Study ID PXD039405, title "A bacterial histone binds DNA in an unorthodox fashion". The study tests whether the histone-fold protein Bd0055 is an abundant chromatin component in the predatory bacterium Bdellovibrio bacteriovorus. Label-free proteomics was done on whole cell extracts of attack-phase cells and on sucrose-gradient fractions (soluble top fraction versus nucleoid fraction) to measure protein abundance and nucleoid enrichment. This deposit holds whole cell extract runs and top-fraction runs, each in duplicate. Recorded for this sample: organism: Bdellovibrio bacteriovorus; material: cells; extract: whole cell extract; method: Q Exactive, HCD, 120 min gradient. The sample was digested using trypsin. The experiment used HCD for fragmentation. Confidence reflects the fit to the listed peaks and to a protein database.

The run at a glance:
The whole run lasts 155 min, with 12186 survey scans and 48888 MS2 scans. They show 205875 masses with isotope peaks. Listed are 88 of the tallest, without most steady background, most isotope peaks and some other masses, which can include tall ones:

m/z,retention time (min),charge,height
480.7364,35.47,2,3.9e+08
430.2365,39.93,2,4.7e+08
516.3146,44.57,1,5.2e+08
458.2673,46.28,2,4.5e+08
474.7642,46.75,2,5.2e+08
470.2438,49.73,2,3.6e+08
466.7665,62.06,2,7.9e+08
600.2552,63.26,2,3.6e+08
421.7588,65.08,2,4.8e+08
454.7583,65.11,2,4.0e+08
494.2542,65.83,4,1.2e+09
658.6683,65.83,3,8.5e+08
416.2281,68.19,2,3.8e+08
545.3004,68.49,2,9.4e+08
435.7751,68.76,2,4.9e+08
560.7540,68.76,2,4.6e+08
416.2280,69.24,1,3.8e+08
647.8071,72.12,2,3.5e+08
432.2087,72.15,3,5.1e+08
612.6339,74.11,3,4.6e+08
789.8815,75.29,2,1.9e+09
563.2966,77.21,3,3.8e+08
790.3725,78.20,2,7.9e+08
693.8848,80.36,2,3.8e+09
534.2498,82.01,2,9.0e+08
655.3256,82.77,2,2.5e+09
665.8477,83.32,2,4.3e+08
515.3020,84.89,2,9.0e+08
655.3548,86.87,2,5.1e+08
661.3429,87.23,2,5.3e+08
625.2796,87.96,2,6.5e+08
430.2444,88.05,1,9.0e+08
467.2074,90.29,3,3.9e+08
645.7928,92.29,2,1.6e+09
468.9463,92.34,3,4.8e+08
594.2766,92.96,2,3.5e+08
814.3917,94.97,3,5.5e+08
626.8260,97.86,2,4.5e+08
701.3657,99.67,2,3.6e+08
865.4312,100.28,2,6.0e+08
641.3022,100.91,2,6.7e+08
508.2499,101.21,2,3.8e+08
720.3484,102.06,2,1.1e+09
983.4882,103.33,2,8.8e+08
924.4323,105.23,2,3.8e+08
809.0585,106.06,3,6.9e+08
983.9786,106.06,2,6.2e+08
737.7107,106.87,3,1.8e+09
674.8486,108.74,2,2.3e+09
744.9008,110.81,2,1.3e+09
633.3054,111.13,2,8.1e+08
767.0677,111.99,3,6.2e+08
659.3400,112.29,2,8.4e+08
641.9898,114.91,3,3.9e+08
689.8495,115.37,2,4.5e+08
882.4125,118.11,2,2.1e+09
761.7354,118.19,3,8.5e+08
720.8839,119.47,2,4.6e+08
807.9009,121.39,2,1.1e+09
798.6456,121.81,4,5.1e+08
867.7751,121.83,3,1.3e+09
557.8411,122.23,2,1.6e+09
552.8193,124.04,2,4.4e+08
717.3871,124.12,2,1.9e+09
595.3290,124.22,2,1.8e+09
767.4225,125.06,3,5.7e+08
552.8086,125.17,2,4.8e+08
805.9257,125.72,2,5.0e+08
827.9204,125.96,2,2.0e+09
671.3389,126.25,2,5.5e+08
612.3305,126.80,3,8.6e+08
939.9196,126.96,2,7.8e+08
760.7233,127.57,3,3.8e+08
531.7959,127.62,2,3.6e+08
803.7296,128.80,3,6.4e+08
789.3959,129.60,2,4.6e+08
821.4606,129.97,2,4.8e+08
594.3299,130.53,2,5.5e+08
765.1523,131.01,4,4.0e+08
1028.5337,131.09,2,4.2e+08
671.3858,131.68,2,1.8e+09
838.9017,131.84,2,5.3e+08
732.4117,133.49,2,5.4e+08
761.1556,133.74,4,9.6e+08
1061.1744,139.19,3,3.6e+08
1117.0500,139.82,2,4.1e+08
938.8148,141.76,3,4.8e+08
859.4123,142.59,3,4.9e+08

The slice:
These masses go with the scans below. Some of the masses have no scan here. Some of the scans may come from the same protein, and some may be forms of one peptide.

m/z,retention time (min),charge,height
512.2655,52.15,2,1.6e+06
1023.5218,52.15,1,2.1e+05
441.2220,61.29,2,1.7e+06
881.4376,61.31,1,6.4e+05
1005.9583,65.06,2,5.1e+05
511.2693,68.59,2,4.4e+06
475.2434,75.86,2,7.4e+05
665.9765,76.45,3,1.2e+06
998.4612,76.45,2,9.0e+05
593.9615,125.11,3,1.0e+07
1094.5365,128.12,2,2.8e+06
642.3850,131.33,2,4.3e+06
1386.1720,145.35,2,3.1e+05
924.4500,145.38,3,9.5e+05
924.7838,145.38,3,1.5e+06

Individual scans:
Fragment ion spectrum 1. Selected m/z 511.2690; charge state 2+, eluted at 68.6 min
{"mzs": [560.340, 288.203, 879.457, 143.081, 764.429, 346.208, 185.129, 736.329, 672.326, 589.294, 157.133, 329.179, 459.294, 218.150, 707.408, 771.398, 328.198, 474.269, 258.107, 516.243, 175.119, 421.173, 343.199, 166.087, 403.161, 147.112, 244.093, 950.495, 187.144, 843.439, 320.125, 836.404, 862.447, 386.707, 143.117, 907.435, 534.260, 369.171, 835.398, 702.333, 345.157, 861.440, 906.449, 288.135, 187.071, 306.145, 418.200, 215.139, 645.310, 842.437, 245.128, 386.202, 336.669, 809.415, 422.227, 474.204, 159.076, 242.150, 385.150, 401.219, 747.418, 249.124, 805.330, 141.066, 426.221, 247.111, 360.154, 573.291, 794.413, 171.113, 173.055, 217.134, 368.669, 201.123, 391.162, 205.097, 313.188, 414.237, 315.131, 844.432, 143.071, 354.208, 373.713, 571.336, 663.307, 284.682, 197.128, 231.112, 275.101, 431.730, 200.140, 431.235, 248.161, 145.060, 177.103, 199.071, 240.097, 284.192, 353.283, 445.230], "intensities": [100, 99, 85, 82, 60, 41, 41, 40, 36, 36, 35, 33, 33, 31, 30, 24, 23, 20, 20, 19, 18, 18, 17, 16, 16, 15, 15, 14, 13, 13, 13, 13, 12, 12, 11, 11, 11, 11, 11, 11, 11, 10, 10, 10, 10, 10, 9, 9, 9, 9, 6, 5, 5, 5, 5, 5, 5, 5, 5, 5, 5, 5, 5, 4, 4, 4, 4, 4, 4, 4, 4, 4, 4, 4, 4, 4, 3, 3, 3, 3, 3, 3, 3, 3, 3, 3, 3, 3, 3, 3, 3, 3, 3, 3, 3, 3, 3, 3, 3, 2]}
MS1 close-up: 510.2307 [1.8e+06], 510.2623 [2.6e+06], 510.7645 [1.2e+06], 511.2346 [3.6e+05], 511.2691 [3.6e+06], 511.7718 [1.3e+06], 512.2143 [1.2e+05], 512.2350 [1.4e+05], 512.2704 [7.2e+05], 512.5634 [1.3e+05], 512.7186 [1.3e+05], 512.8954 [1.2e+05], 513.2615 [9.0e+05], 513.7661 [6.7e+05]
Ranked matches:
#1 AADGFTLQAK (99%)
Annotated peaks: y5 (560.340), y8 (879.457), b2 (143.081), y7 (764.429), y3 (346.208), y3-NH3 (329.179), y4 (459.294), y2 (218.150), y6 (707.408), y3-H2O (328.198), b3 (258.107), internal DGFT (421.173), internal TLQ (343.199), y1 (147.112), internal ADG (244.093), y9 (950.495), internal TL-CO (187.144), internal DGF (320.125), y8-H2O (861.440), internal GFT-H2O (288.135), internal AD (187.071), internal GFT (306.145), internal TL (215.139), internal AD-CO (159.076), internal LQ (242.150), internal FT (249.124), internal DG (173.055), y2-NH3 (201.123), internal ADGF (391.162), internal GF (205.097), internal LQA (313.188), internal TLQA (414.237), b4 (315.131), y6^2 (354.208), y7-H2O^2 (373.713), internal TL-H2O (197.128), internal FT-H2O (231.112), y2-H2O (200.140), internal DG-CO (145.060), internal GF-CO (177.103), b3-H2O (240.097)

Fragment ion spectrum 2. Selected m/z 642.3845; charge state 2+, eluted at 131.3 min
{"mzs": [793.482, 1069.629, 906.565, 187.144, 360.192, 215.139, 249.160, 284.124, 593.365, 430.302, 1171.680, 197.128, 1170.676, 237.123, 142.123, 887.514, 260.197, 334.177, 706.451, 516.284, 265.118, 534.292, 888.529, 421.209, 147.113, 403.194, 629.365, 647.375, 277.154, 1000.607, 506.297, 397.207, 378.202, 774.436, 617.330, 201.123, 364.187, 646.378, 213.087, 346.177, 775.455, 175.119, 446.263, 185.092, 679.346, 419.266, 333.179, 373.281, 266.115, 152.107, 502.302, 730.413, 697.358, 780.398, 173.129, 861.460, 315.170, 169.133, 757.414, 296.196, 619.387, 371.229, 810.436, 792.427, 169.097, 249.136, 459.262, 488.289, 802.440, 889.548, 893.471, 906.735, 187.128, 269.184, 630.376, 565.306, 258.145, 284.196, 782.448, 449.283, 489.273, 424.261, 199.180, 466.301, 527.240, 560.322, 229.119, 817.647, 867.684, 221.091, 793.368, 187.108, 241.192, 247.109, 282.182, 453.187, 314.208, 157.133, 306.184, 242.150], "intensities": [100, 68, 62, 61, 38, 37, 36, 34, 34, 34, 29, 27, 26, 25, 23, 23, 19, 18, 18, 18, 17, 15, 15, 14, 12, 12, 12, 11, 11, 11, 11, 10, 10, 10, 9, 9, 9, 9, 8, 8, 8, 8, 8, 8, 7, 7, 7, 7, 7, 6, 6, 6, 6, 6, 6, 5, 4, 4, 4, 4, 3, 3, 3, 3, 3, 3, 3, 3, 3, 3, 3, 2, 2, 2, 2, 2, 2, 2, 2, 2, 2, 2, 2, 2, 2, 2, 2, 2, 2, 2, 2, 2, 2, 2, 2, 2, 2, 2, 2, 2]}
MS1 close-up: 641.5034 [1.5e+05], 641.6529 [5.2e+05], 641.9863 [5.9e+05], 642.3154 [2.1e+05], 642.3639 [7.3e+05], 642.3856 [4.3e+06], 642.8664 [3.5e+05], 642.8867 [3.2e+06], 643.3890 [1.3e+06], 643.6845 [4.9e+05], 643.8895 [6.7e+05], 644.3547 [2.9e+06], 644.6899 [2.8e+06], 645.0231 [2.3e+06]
Ranked matches:
#1 ITYLSLYGLLK (99%)
Annotated peaks: y7 (793.482), y9 (1069.629), y8 (906.565), a2 (187.144), b3-H2O (360.192), b2 (215.139), internal YL-CO (249.160), y5 (593.365), y4 (430.302), y10+i (1171.680), b2-H2O (197.128), y10 (1170.676), internal TY-CO (237.123), y2 (260.197), internal LYG (334.177), y6 (706.451), internal TY (265.118), internal SLYG (421.209), y1 (147.113), internal YL (277.154), b3 (378.202), internal LS (201.123), internal YLS (364.187), internal YLS-H2O (346.177), y3 (373.281), internal LS-CO (173.129), internal LSL-H2O (296.196), b8-H2O (893.471), internal GLL (284.196), internal YG (221.091), internal TY-H2O (247.109), internal LSL (314.208)
Looks chimeric with: DPALIQSLLGEK/2 at m/z 642.36, with b2 (213.087), b3 (284.124), y3 (333.179), b4 (397.207), y4 (446.263), y6 (646.378), y7 (774.436), y8 (887.514), y9 (1000.607)

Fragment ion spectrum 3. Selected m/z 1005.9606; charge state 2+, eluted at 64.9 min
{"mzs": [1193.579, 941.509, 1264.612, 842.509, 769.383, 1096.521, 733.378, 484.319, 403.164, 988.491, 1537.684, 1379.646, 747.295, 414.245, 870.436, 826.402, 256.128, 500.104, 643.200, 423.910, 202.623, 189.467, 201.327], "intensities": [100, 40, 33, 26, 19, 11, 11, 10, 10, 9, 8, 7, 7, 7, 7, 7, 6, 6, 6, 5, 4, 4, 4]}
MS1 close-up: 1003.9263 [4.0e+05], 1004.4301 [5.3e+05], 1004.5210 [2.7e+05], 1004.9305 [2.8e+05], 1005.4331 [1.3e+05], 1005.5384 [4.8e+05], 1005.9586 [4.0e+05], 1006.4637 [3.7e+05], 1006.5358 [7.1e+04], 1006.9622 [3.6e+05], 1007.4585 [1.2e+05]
Ranked matches:
#1 APSAM(+15.99)SADAPPETPEEAAPR (90%)
Annotated peaks: y11 (1193.579), y12 (1264.612), y7 (769.383), y10 (1096.521), internal PSAM(+15.99) (403.164), y13 (1379.646), b8 (747.295), y4 (414.245), y8 (870.436), b3 (256.128)

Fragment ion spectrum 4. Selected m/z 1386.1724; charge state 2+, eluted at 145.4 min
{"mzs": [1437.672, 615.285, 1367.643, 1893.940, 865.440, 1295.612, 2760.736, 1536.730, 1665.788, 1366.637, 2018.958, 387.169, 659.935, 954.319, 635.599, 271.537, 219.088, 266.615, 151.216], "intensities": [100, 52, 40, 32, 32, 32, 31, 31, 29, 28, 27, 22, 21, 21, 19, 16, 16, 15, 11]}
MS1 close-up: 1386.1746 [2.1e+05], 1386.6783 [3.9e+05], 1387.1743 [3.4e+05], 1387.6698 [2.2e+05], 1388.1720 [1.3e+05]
Ranked matches:
#1 QFAGIDVFDIEVAATDVDVFC(+57.02)NAVR (90%)
Annotated peaks: y13 (1437.672), b6-NH3 (615.285), y12+i (1367.643), y7 (865.440), y11 (1295.612), y14 (1536.730), y15 (1665.788), y12 (1366.637), b4-NH3 (387.169)

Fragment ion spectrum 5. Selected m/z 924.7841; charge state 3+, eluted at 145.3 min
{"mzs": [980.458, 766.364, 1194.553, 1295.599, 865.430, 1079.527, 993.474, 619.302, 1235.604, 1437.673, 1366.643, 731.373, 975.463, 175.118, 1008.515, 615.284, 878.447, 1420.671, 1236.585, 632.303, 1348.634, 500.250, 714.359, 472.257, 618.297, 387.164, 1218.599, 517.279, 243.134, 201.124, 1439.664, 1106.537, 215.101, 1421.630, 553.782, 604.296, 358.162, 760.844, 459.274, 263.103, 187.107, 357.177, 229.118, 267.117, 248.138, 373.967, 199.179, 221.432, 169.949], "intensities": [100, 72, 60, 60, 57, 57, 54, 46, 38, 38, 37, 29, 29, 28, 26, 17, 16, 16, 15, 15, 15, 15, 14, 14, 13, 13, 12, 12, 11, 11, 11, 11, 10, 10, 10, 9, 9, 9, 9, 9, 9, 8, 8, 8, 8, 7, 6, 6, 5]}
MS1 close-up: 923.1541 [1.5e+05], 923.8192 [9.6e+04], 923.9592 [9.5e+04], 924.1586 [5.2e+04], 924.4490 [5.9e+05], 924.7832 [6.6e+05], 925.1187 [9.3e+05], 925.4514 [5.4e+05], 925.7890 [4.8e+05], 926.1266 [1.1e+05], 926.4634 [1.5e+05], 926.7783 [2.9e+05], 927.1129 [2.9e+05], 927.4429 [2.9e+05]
Ranked matches:
#1 QFAGIDVFDIEVAATDVDVFC(+57.02)NAVR selected as M+1 (99%)
Annotated peaks: y8 (980.458), y6 (766.364), y10 (1194.553), y11 (1295.599), y7 (865.430), y9 (1079.527), b9 (993.474), y5 (619.302), b11 (1235.604), y13 (1437.673), y12 (1366.643), b7 (731.373), b9-H2O (975.463), y1 (175.118), b6-NH3 (615.284), b8 (878.447), y13-NH3 (1420.671), b6 (632.303), y12-H2O (1348.634), b5-NH3 (500.250), b4-NH3 (387.164), b5 (517.279), internal IE (243.134), internal ID-CO (201.124), b10 (1106.537), internal DV (215.101), internal DIE (358.162), y4 (459.274), internal FD (263.103), internal DV-CO (187.107), internal AGID (357.177), internal ID (229.118), a2 (248.138)

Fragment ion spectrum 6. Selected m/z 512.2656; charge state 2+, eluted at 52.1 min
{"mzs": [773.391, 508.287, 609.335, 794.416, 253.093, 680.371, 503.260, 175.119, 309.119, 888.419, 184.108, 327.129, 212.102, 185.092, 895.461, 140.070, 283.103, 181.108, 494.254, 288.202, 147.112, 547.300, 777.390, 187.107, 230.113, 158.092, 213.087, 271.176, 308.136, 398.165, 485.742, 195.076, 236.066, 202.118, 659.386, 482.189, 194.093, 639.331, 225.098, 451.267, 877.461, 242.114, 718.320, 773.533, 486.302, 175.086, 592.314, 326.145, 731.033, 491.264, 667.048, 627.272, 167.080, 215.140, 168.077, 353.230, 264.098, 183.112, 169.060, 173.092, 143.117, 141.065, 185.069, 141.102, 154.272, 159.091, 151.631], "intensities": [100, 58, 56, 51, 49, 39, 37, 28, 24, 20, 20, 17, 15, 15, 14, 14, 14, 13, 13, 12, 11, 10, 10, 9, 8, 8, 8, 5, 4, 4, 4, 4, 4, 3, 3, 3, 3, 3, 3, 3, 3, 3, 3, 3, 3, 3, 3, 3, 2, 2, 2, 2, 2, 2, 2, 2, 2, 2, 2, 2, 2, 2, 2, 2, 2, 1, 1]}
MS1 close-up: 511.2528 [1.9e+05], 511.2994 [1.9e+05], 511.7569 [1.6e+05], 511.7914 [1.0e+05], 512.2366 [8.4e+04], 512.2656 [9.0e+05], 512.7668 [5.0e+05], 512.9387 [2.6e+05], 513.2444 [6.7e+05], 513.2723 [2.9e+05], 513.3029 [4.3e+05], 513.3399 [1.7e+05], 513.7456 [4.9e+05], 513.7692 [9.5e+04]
Ranked matches:
#1 QTNATGYLR (99%)
Annotated peaks: y4 (508.287), y5 (609.335), y7 (794.416), y6 (680.371), precursor-H2O^2 (503.260), y1 (175.119), b3-NH3 (327.129), b2-H2O (212.102), y8 (895.461), y2 (288.202), y7-NH3 (777.390), b2 (230.113), y1-NH3 (158.092), b2-NH3 (213.087), y2-NH3 (271.176), b4-NH3 (398.165), a2 (202.118), y3 (451.267), b7-H2O (718.320), y5-NH3 (592.314), b3-H2O (326.145), y4-NH3 (491.264), internal AT (173.092)

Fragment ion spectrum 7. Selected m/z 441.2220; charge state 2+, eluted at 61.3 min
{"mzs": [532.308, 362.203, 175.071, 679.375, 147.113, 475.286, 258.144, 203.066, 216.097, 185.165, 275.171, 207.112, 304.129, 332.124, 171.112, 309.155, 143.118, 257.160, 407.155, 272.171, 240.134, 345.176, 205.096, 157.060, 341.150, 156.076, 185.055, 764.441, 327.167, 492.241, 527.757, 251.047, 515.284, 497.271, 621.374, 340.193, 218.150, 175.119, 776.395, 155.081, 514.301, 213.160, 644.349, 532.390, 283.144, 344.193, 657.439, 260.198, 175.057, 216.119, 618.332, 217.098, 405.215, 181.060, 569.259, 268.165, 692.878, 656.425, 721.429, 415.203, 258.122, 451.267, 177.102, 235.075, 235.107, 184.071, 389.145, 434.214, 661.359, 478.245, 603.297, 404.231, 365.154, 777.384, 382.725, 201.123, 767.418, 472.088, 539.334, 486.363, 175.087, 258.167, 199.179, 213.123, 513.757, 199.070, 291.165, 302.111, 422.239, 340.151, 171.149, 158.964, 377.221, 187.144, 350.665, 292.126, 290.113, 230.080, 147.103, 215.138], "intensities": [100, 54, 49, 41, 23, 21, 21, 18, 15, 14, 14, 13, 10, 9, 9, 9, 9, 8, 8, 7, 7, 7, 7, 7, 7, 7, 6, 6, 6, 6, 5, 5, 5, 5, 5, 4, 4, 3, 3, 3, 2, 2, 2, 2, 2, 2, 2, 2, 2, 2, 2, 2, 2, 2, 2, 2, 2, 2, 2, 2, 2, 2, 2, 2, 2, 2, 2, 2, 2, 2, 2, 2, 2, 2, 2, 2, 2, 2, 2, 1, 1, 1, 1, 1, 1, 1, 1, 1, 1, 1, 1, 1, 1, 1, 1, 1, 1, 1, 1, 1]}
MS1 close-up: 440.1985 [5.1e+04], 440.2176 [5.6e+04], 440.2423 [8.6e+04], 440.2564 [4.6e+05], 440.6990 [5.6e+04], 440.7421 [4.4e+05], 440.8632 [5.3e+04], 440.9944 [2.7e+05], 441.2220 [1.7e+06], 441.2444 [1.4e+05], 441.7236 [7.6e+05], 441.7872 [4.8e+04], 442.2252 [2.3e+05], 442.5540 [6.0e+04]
Ranked matches:
#1 DSFGISQK (99%)
Annotated peaks: y5 (532.308), y3 (362.203), a2 (175.071), y6 (679.375), y1 (147.113), y4 (475.286), y2-NH3 (258.144), b2 (203.066), internal SQ (216.097), y2 (275.171), internal SF-CO (207.112), b3-H2O (332.124), internal GI (171.112), internal GI-CO (143.118), y2-H2O (257.160), b4 (407.155), y3-NH3 (345.176), internal FG (205.096), b2-H2O (185.055), y5-NH3 (515.284), y6^2 (340.193), y5-H2O (514.301), y3-H2O (344.193), internal SF-H2O (217.098), internal SFGI (405.215), internal FG-CO (177.102), internal SF (235.107), b4-H2O (389.145), y6-H2O (661.359), internal IS (201.123)

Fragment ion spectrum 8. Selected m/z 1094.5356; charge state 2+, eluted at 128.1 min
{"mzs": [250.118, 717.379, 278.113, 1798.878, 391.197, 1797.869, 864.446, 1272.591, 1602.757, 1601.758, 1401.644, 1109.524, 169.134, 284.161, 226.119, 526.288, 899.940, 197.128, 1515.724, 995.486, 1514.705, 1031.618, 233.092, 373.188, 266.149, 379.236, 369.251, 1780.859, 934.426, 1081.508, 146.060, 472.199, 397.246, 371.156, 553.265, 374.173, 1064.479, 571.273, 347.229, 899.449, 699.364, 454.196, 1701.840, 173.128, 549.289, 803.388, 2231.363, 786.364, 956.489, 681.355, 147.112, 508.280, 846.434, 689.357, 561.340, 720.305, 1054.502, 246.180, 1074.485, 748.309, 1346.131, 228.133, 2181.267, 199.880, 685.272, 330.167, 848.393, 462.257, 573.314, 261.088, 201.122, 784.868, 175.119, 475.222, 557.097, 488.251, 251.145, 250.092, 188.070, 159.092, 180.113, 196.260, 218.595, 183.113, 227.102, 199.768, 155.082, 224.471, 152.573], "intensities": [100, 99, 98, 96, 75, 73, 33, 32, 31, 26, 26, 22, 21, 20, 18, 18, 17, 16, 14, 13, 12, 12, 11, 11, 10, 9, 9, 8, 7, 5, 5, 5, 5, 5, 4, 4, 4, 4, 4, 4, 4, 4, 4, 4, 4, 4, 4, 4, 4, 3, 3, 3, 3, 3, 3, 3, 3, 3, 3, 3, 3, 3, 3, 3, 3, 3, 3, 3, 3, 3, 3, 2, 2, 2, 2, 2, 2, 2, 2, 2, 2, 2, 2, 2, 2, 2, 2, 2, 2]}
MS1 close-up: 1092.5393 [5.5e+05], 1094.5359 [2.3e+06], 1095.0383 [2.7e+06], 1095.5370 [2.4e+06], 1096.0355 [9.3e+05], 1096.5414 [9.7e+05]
Ranked matches:
#1 NYIPVSIEYNMFPASDTVK (99%)
Annotated peaks: a2 (250.118), y7 (717.379), b2 (278.113), y16+i (1798.878), b3 (391.197), y16 (1797.869), y8 (864.446), y11 (1272.591), y14+i (1602.757), y14 (1601.758), y12 (1401.644), y10 (1109.524), internal PV-CO (169.134), internal PVS (284.161), internal PVSIE (526.288), internal PV (197.128), y9 (995.486), y13 (1514.705), b3-H2O (373.188), internal PVS-H2O (266.149), y16-NH3 (1780.859), internal IPVS (397.246), internal PASD (371.156), b3-NH3 (374.173), internal PASDTV (571.273), y3 (347.229), y16^2 (899.449), y7-H2O (699.364), internal SI-CO (173.128), y5 (549.289), y1 (147.112), y8-H2O (846.434), y2 (246.180), internal SIE (330.167), y4 (462.257), b2-NH3 (261.088), internal SI (201.122), b4 (488.251), internal SI-H2O (183.113)

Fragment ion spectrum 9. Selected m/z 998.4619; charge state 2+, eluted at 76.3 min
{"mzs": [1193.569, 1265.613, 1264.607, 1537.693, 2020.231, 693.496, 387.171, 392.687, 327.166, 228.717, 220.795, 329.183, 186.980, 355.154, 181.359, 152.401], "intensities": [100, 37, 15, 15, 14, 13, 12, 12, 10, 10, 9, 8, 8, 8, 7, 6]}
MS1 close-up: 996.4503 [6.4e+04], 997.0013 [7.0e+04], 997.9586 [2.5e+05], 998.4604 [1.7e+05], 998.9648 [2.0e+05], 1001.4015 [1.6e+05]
Ranked matches:
#1 APSAMSADAPPETPEEAAPR selected as M+1 (60%)
Annotated peaks: y11 (1193.569), y12+i (1265.613), y12 (1264.607), y15 (1537.693), internal PSAM (387.171), b4 (327.166)

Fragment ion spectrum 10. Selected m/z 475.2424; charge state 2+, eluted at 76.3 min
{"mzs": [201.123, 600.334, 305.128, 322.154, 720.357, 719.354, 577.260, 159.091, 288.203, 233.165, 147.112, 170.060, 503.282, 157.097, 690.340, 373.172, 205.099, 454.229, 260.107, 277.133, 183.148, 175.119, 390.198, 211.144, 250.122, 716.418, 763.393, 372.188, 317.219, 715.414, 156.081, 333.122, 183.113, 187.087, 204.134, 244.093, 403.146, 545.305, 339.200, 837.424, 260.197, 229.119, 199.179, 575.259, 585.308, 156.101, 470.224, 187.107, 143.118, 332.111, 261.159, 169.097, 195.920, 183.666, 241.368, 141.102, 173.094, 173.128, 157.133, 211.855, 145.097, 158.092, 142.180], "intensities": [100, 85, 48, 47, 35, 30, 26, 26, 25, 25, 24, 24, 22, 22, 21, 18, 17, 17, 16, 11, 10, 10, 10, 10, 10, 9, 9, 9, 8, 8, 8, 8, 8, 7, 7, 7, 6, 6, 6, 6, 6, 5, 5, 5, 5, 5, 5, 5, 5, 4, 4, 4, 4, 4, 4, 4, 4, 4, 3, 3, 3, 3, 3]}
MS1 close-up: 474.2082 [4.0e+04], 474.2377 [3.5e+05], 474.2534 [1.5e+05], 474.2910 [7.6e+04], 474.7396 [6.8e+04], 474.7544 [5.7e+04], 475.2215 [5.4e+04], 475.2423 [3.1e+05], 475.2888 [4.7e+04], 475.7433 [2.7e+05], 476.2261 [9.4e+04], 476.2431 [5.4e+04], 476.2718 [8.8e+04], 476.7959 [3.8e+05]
Ranked matches:
#1 WYPIQDK (99%)
Annotated peaks: y5 (600.334), a2 (322.154), imm W (159.091), y1 (147.112), y4 (503.282), y3-NH3 (373.172), internal PIQD (454.229), y3 (390.198), y6 (763.393), y3-H2O (372.188), internal PIQ (339.200)

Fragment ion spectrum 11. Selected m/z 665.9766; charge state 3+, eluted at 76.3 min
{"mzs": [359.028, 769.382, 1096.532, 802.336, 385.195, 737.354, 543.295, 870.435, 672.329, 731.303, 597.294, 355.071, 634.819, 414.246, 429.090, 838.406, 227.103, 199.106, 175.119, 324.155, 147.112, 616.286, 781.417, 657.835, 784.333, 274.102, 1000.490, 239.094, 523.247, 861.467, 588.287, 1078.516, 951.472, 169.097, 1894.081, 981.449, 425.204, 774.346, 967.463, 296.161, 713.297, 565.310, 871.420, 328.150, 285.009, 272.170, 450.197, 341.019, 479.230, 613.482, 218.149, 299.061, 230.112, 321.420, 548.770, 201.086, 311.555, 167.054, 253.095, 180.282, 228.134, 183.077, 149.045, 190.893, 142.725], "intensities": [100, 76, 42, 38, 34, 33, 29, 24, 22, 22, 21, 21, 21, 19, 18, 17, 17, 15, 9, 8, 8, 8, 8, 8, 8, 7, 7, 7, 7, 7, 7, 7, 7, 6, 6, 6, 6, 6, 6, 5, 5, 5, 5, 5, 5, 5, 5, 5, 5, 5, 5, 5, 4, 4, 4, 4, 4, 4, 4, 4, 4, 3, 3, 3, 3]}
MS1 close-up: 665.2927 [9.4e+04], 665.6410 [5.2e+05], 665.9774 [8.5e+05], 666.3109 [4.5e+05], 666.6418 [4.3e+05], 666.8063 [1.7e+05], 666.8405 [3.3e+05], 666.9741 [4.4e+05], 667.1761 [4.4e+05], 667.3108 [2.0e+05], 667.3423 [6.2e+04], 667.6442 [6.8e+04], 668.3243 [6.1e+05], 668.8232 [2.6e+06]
Ranked matches:
#1 APSAMSADAPPETPEEAAPR selected as M+1 (99%)
Annotated peaks: y7 (769.382), y10 (1096.532), b9 (802.336), y7^2 (385.195), y5 (543.295), y8 (870.435), y6 (672.329), b8 (731.303), y11^2 (597.294), y4 (414.246), internal PE (227.103), internal TP (199.106), y1 (175.119), internal PPE (324.155), b7 (616.286), b9-H2O (784.333), internal SAD (274.102), y11-H2O^2 (588.287), y10-H2O (1078.516), b2 (169.097), y9-H2O (981.449), internal PPET (425.204), a9 (774.346), b8-H2O (713.297), y6-NH3^2 (328.150), y2 (272.170), y10^2 (548.770), internal EA (201.086), a3 (228.134), internal EA-H2O (183.077)

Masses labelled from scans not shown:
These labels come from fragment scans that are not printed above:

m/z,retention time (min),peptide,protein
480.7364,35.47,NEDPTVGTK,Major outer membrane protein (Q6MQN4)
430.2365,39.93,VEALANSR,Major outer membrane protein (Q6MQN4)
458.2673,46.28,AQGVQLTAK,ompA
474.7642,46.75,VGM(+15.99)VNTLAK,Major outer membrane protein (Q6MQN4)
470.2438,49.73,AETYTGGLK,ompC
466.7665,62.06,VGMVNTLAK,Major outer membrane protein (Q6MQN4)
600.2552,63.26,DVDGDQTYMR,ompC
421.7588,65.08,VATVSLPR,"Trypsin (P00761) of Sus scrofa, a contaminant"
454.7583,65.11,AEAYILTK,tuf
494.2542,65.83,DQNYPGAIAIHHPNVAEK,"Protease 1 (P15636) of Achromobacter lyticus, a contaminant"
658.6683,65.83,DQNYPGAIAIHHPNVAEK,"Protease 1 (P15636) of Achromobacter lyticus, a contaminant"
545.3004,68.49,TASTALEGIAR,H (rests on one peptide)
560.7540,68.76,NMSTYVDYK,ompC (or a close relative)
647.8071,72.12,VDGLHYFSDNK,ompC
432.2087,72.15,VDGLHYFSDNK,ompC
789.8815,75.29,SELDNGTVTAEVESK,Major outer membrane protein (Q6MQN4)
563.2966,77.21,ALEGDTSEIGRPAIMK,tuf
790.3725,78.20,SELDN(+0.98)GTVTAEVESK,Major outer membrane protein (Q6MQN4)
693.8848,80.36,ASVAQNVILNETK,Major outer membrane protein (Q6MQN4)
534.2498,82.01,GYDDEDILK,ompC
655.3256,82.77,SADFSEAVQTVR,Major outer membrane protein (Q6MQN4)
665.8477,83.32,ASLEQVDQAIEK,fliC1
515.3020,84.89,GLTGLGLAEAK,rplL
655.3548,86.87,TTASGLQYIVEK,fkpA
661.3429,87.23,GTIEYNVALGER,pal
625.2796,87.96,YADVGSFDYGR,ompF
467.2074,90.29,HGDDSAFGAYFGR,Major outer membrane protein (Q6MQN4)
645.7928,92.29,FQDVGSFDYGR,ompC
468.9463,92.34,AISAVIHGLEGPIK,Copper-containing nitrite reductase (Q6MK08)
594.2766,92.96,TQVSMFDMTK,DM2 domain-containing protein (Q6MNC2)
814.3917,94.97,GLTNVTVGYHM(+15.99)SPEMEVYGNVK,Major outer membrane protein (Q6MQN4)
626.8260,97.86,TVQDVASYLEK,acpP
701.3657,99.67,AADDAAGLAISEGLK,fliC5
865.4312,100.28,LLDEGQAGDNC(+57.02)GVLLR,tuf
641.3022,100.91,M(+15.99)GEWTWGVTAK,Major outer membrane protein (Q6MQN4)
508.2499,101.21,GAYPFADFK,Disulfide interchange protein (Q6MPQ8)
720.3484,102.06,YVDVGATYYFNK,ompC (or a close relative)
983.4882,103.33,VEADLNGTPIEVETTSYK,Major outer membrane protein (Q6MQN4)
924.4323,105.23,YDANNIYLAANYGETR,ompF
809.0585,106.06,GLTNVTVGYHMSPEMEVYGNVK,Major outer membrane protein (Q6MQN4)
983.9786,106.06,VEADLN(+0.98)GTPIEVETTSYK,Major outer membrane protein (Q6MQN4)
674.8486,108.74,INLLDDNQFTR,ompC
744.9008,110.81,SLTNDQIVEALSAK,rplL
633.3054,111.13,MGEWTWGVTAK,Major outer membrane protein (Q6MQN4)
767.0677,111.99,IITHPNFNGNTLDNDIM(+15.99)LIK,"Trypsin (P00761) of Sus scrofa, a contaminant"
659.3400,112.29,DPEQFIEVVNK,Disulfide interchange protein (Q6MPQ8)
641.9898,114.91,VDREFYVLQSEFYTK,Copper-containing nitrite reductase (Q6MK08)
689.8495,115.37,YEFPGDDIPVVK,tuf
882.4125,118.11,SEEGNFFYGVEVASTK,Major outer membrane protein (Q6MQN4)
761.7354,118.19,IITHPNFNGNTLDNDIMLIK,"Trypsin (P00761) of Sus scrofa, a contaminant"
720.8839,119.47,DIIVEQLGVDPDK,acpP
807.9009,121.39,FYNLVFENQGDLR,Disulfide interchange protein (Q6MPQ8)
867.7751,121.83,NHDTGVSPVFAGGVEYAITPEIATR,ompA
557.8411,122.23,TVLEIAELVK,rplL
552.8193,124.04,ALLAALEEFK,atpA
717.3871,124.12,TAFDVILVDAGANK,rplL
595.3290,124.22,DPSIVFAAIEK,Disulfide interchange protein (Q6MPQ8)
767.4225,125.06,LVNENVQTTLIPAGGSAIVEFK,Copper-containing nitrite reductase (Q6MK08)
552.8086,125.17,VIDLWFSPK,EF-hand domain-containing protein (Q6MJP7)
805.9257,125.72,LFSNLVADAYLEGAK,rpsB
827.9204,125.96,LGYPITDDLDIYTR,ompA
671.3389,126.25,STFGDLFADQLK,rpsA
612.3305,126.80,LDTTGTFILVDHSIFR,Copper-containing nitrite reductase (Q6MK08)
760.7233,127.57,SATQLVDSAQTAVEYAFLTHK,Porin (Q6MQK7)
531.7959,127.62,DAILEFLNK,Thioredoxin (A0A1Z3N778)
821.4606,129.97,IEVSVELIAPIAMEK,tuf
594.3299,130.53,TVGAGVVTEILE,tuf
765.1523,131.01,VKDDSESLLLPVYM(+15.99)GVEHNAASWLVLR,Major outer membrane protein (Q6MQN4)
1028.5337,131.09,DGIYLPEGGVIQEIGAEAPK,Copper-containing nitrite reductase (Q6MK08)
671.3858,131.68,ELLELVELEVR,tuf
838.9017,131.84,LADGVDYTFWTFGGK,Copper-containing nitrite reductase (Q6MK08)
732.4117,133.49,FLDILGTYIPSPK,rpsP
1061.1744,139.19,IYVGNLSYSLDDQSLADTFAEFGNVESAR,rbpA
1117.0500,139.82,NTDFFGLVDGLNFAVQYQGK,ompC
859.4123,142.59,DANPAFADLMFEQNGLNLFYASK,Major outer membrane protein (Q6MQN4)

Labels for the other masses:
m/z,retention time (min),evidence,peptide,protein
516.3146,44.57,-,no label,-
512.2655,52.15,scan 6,QTNATGYLR,Uncharacterized protein (Q6MMP6)
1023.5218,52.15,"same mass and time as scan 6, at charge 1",QTNATGYLR,Uncharacterized protein (Q6MMP6)
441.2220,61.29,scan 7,DSFGISQK,Uncharacterized protein (Q6MMP6)
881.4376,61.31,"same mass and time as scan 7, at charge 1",DSFGISQK,Uncharacterized protein (Q6MMP6)
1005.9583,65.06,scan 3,APSAM(+15.99)SADAPPETPEEAAPR,Uncharacterized protein (Q6MMP6)
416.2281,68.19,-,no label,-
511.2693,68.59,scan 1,AADGFTLQAK,Uncharacterized protein (Q6MMP6)
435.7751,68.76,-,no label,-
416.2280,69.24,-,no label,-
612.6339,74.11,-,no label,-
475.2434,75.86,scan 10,WYPIQDK,Uncharacterized protein (Q6MMP6)
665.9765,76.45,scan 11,APSAMSADAPPETPEEAAPR selected as M+1,Uncharacterized protein (Q6MMP6)
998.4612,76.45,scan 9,APSAMSADAPPETPEEAAPR selected as M+1 (uncertain),"Uncharacterized protein (Q6MMP6), if the peptide is right"
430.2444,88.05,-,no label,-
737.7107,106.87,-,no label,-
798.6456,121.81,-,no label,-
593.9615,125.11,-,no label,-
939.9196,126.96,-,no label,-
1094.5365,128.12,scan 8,NYIPVSIEYNMFPASDTVK,Uncharacterized protein (Q6MMP6)
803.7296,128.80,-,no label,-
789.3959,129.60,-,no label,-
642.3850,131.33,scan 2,ITYLSLYGLLK,Uncharacterized protein (Q6MMP6)
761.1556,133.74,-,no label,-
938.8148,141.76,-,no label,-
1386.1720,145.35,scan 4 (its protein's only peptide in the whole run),QFAGIDVFDIEVAATDVDVFC(+57.02)NAVR,NAD-binding malic protein (A0A150WKC2) (rests on one peptide)
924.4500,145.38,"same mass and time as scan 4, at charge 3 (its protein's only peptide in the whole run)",QFAGIDVFDIEVAATDVDVFC(+57.02)NAVR,NAD-binding malic protein (A0A150WKC2) (rests on one peptide)
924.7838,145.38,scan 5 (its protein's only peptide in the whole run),QFAGIDVFDIEVAATDVDVFC(+57.02)NAVR selected as M+1,NAD-binding malic protein (A0A150WKC2) (rests on one peptide)

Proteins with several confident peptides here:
- Scans 1, 2, 3, 6, 7, 8, 10 and 11: 7 peptides of Uncharacterized protein (Bd1580, Q6MMP6). These scans cover residues 81-119, 144-151, 207-224 and 271-289 of its 303 residues. Scan 9 may belong here too.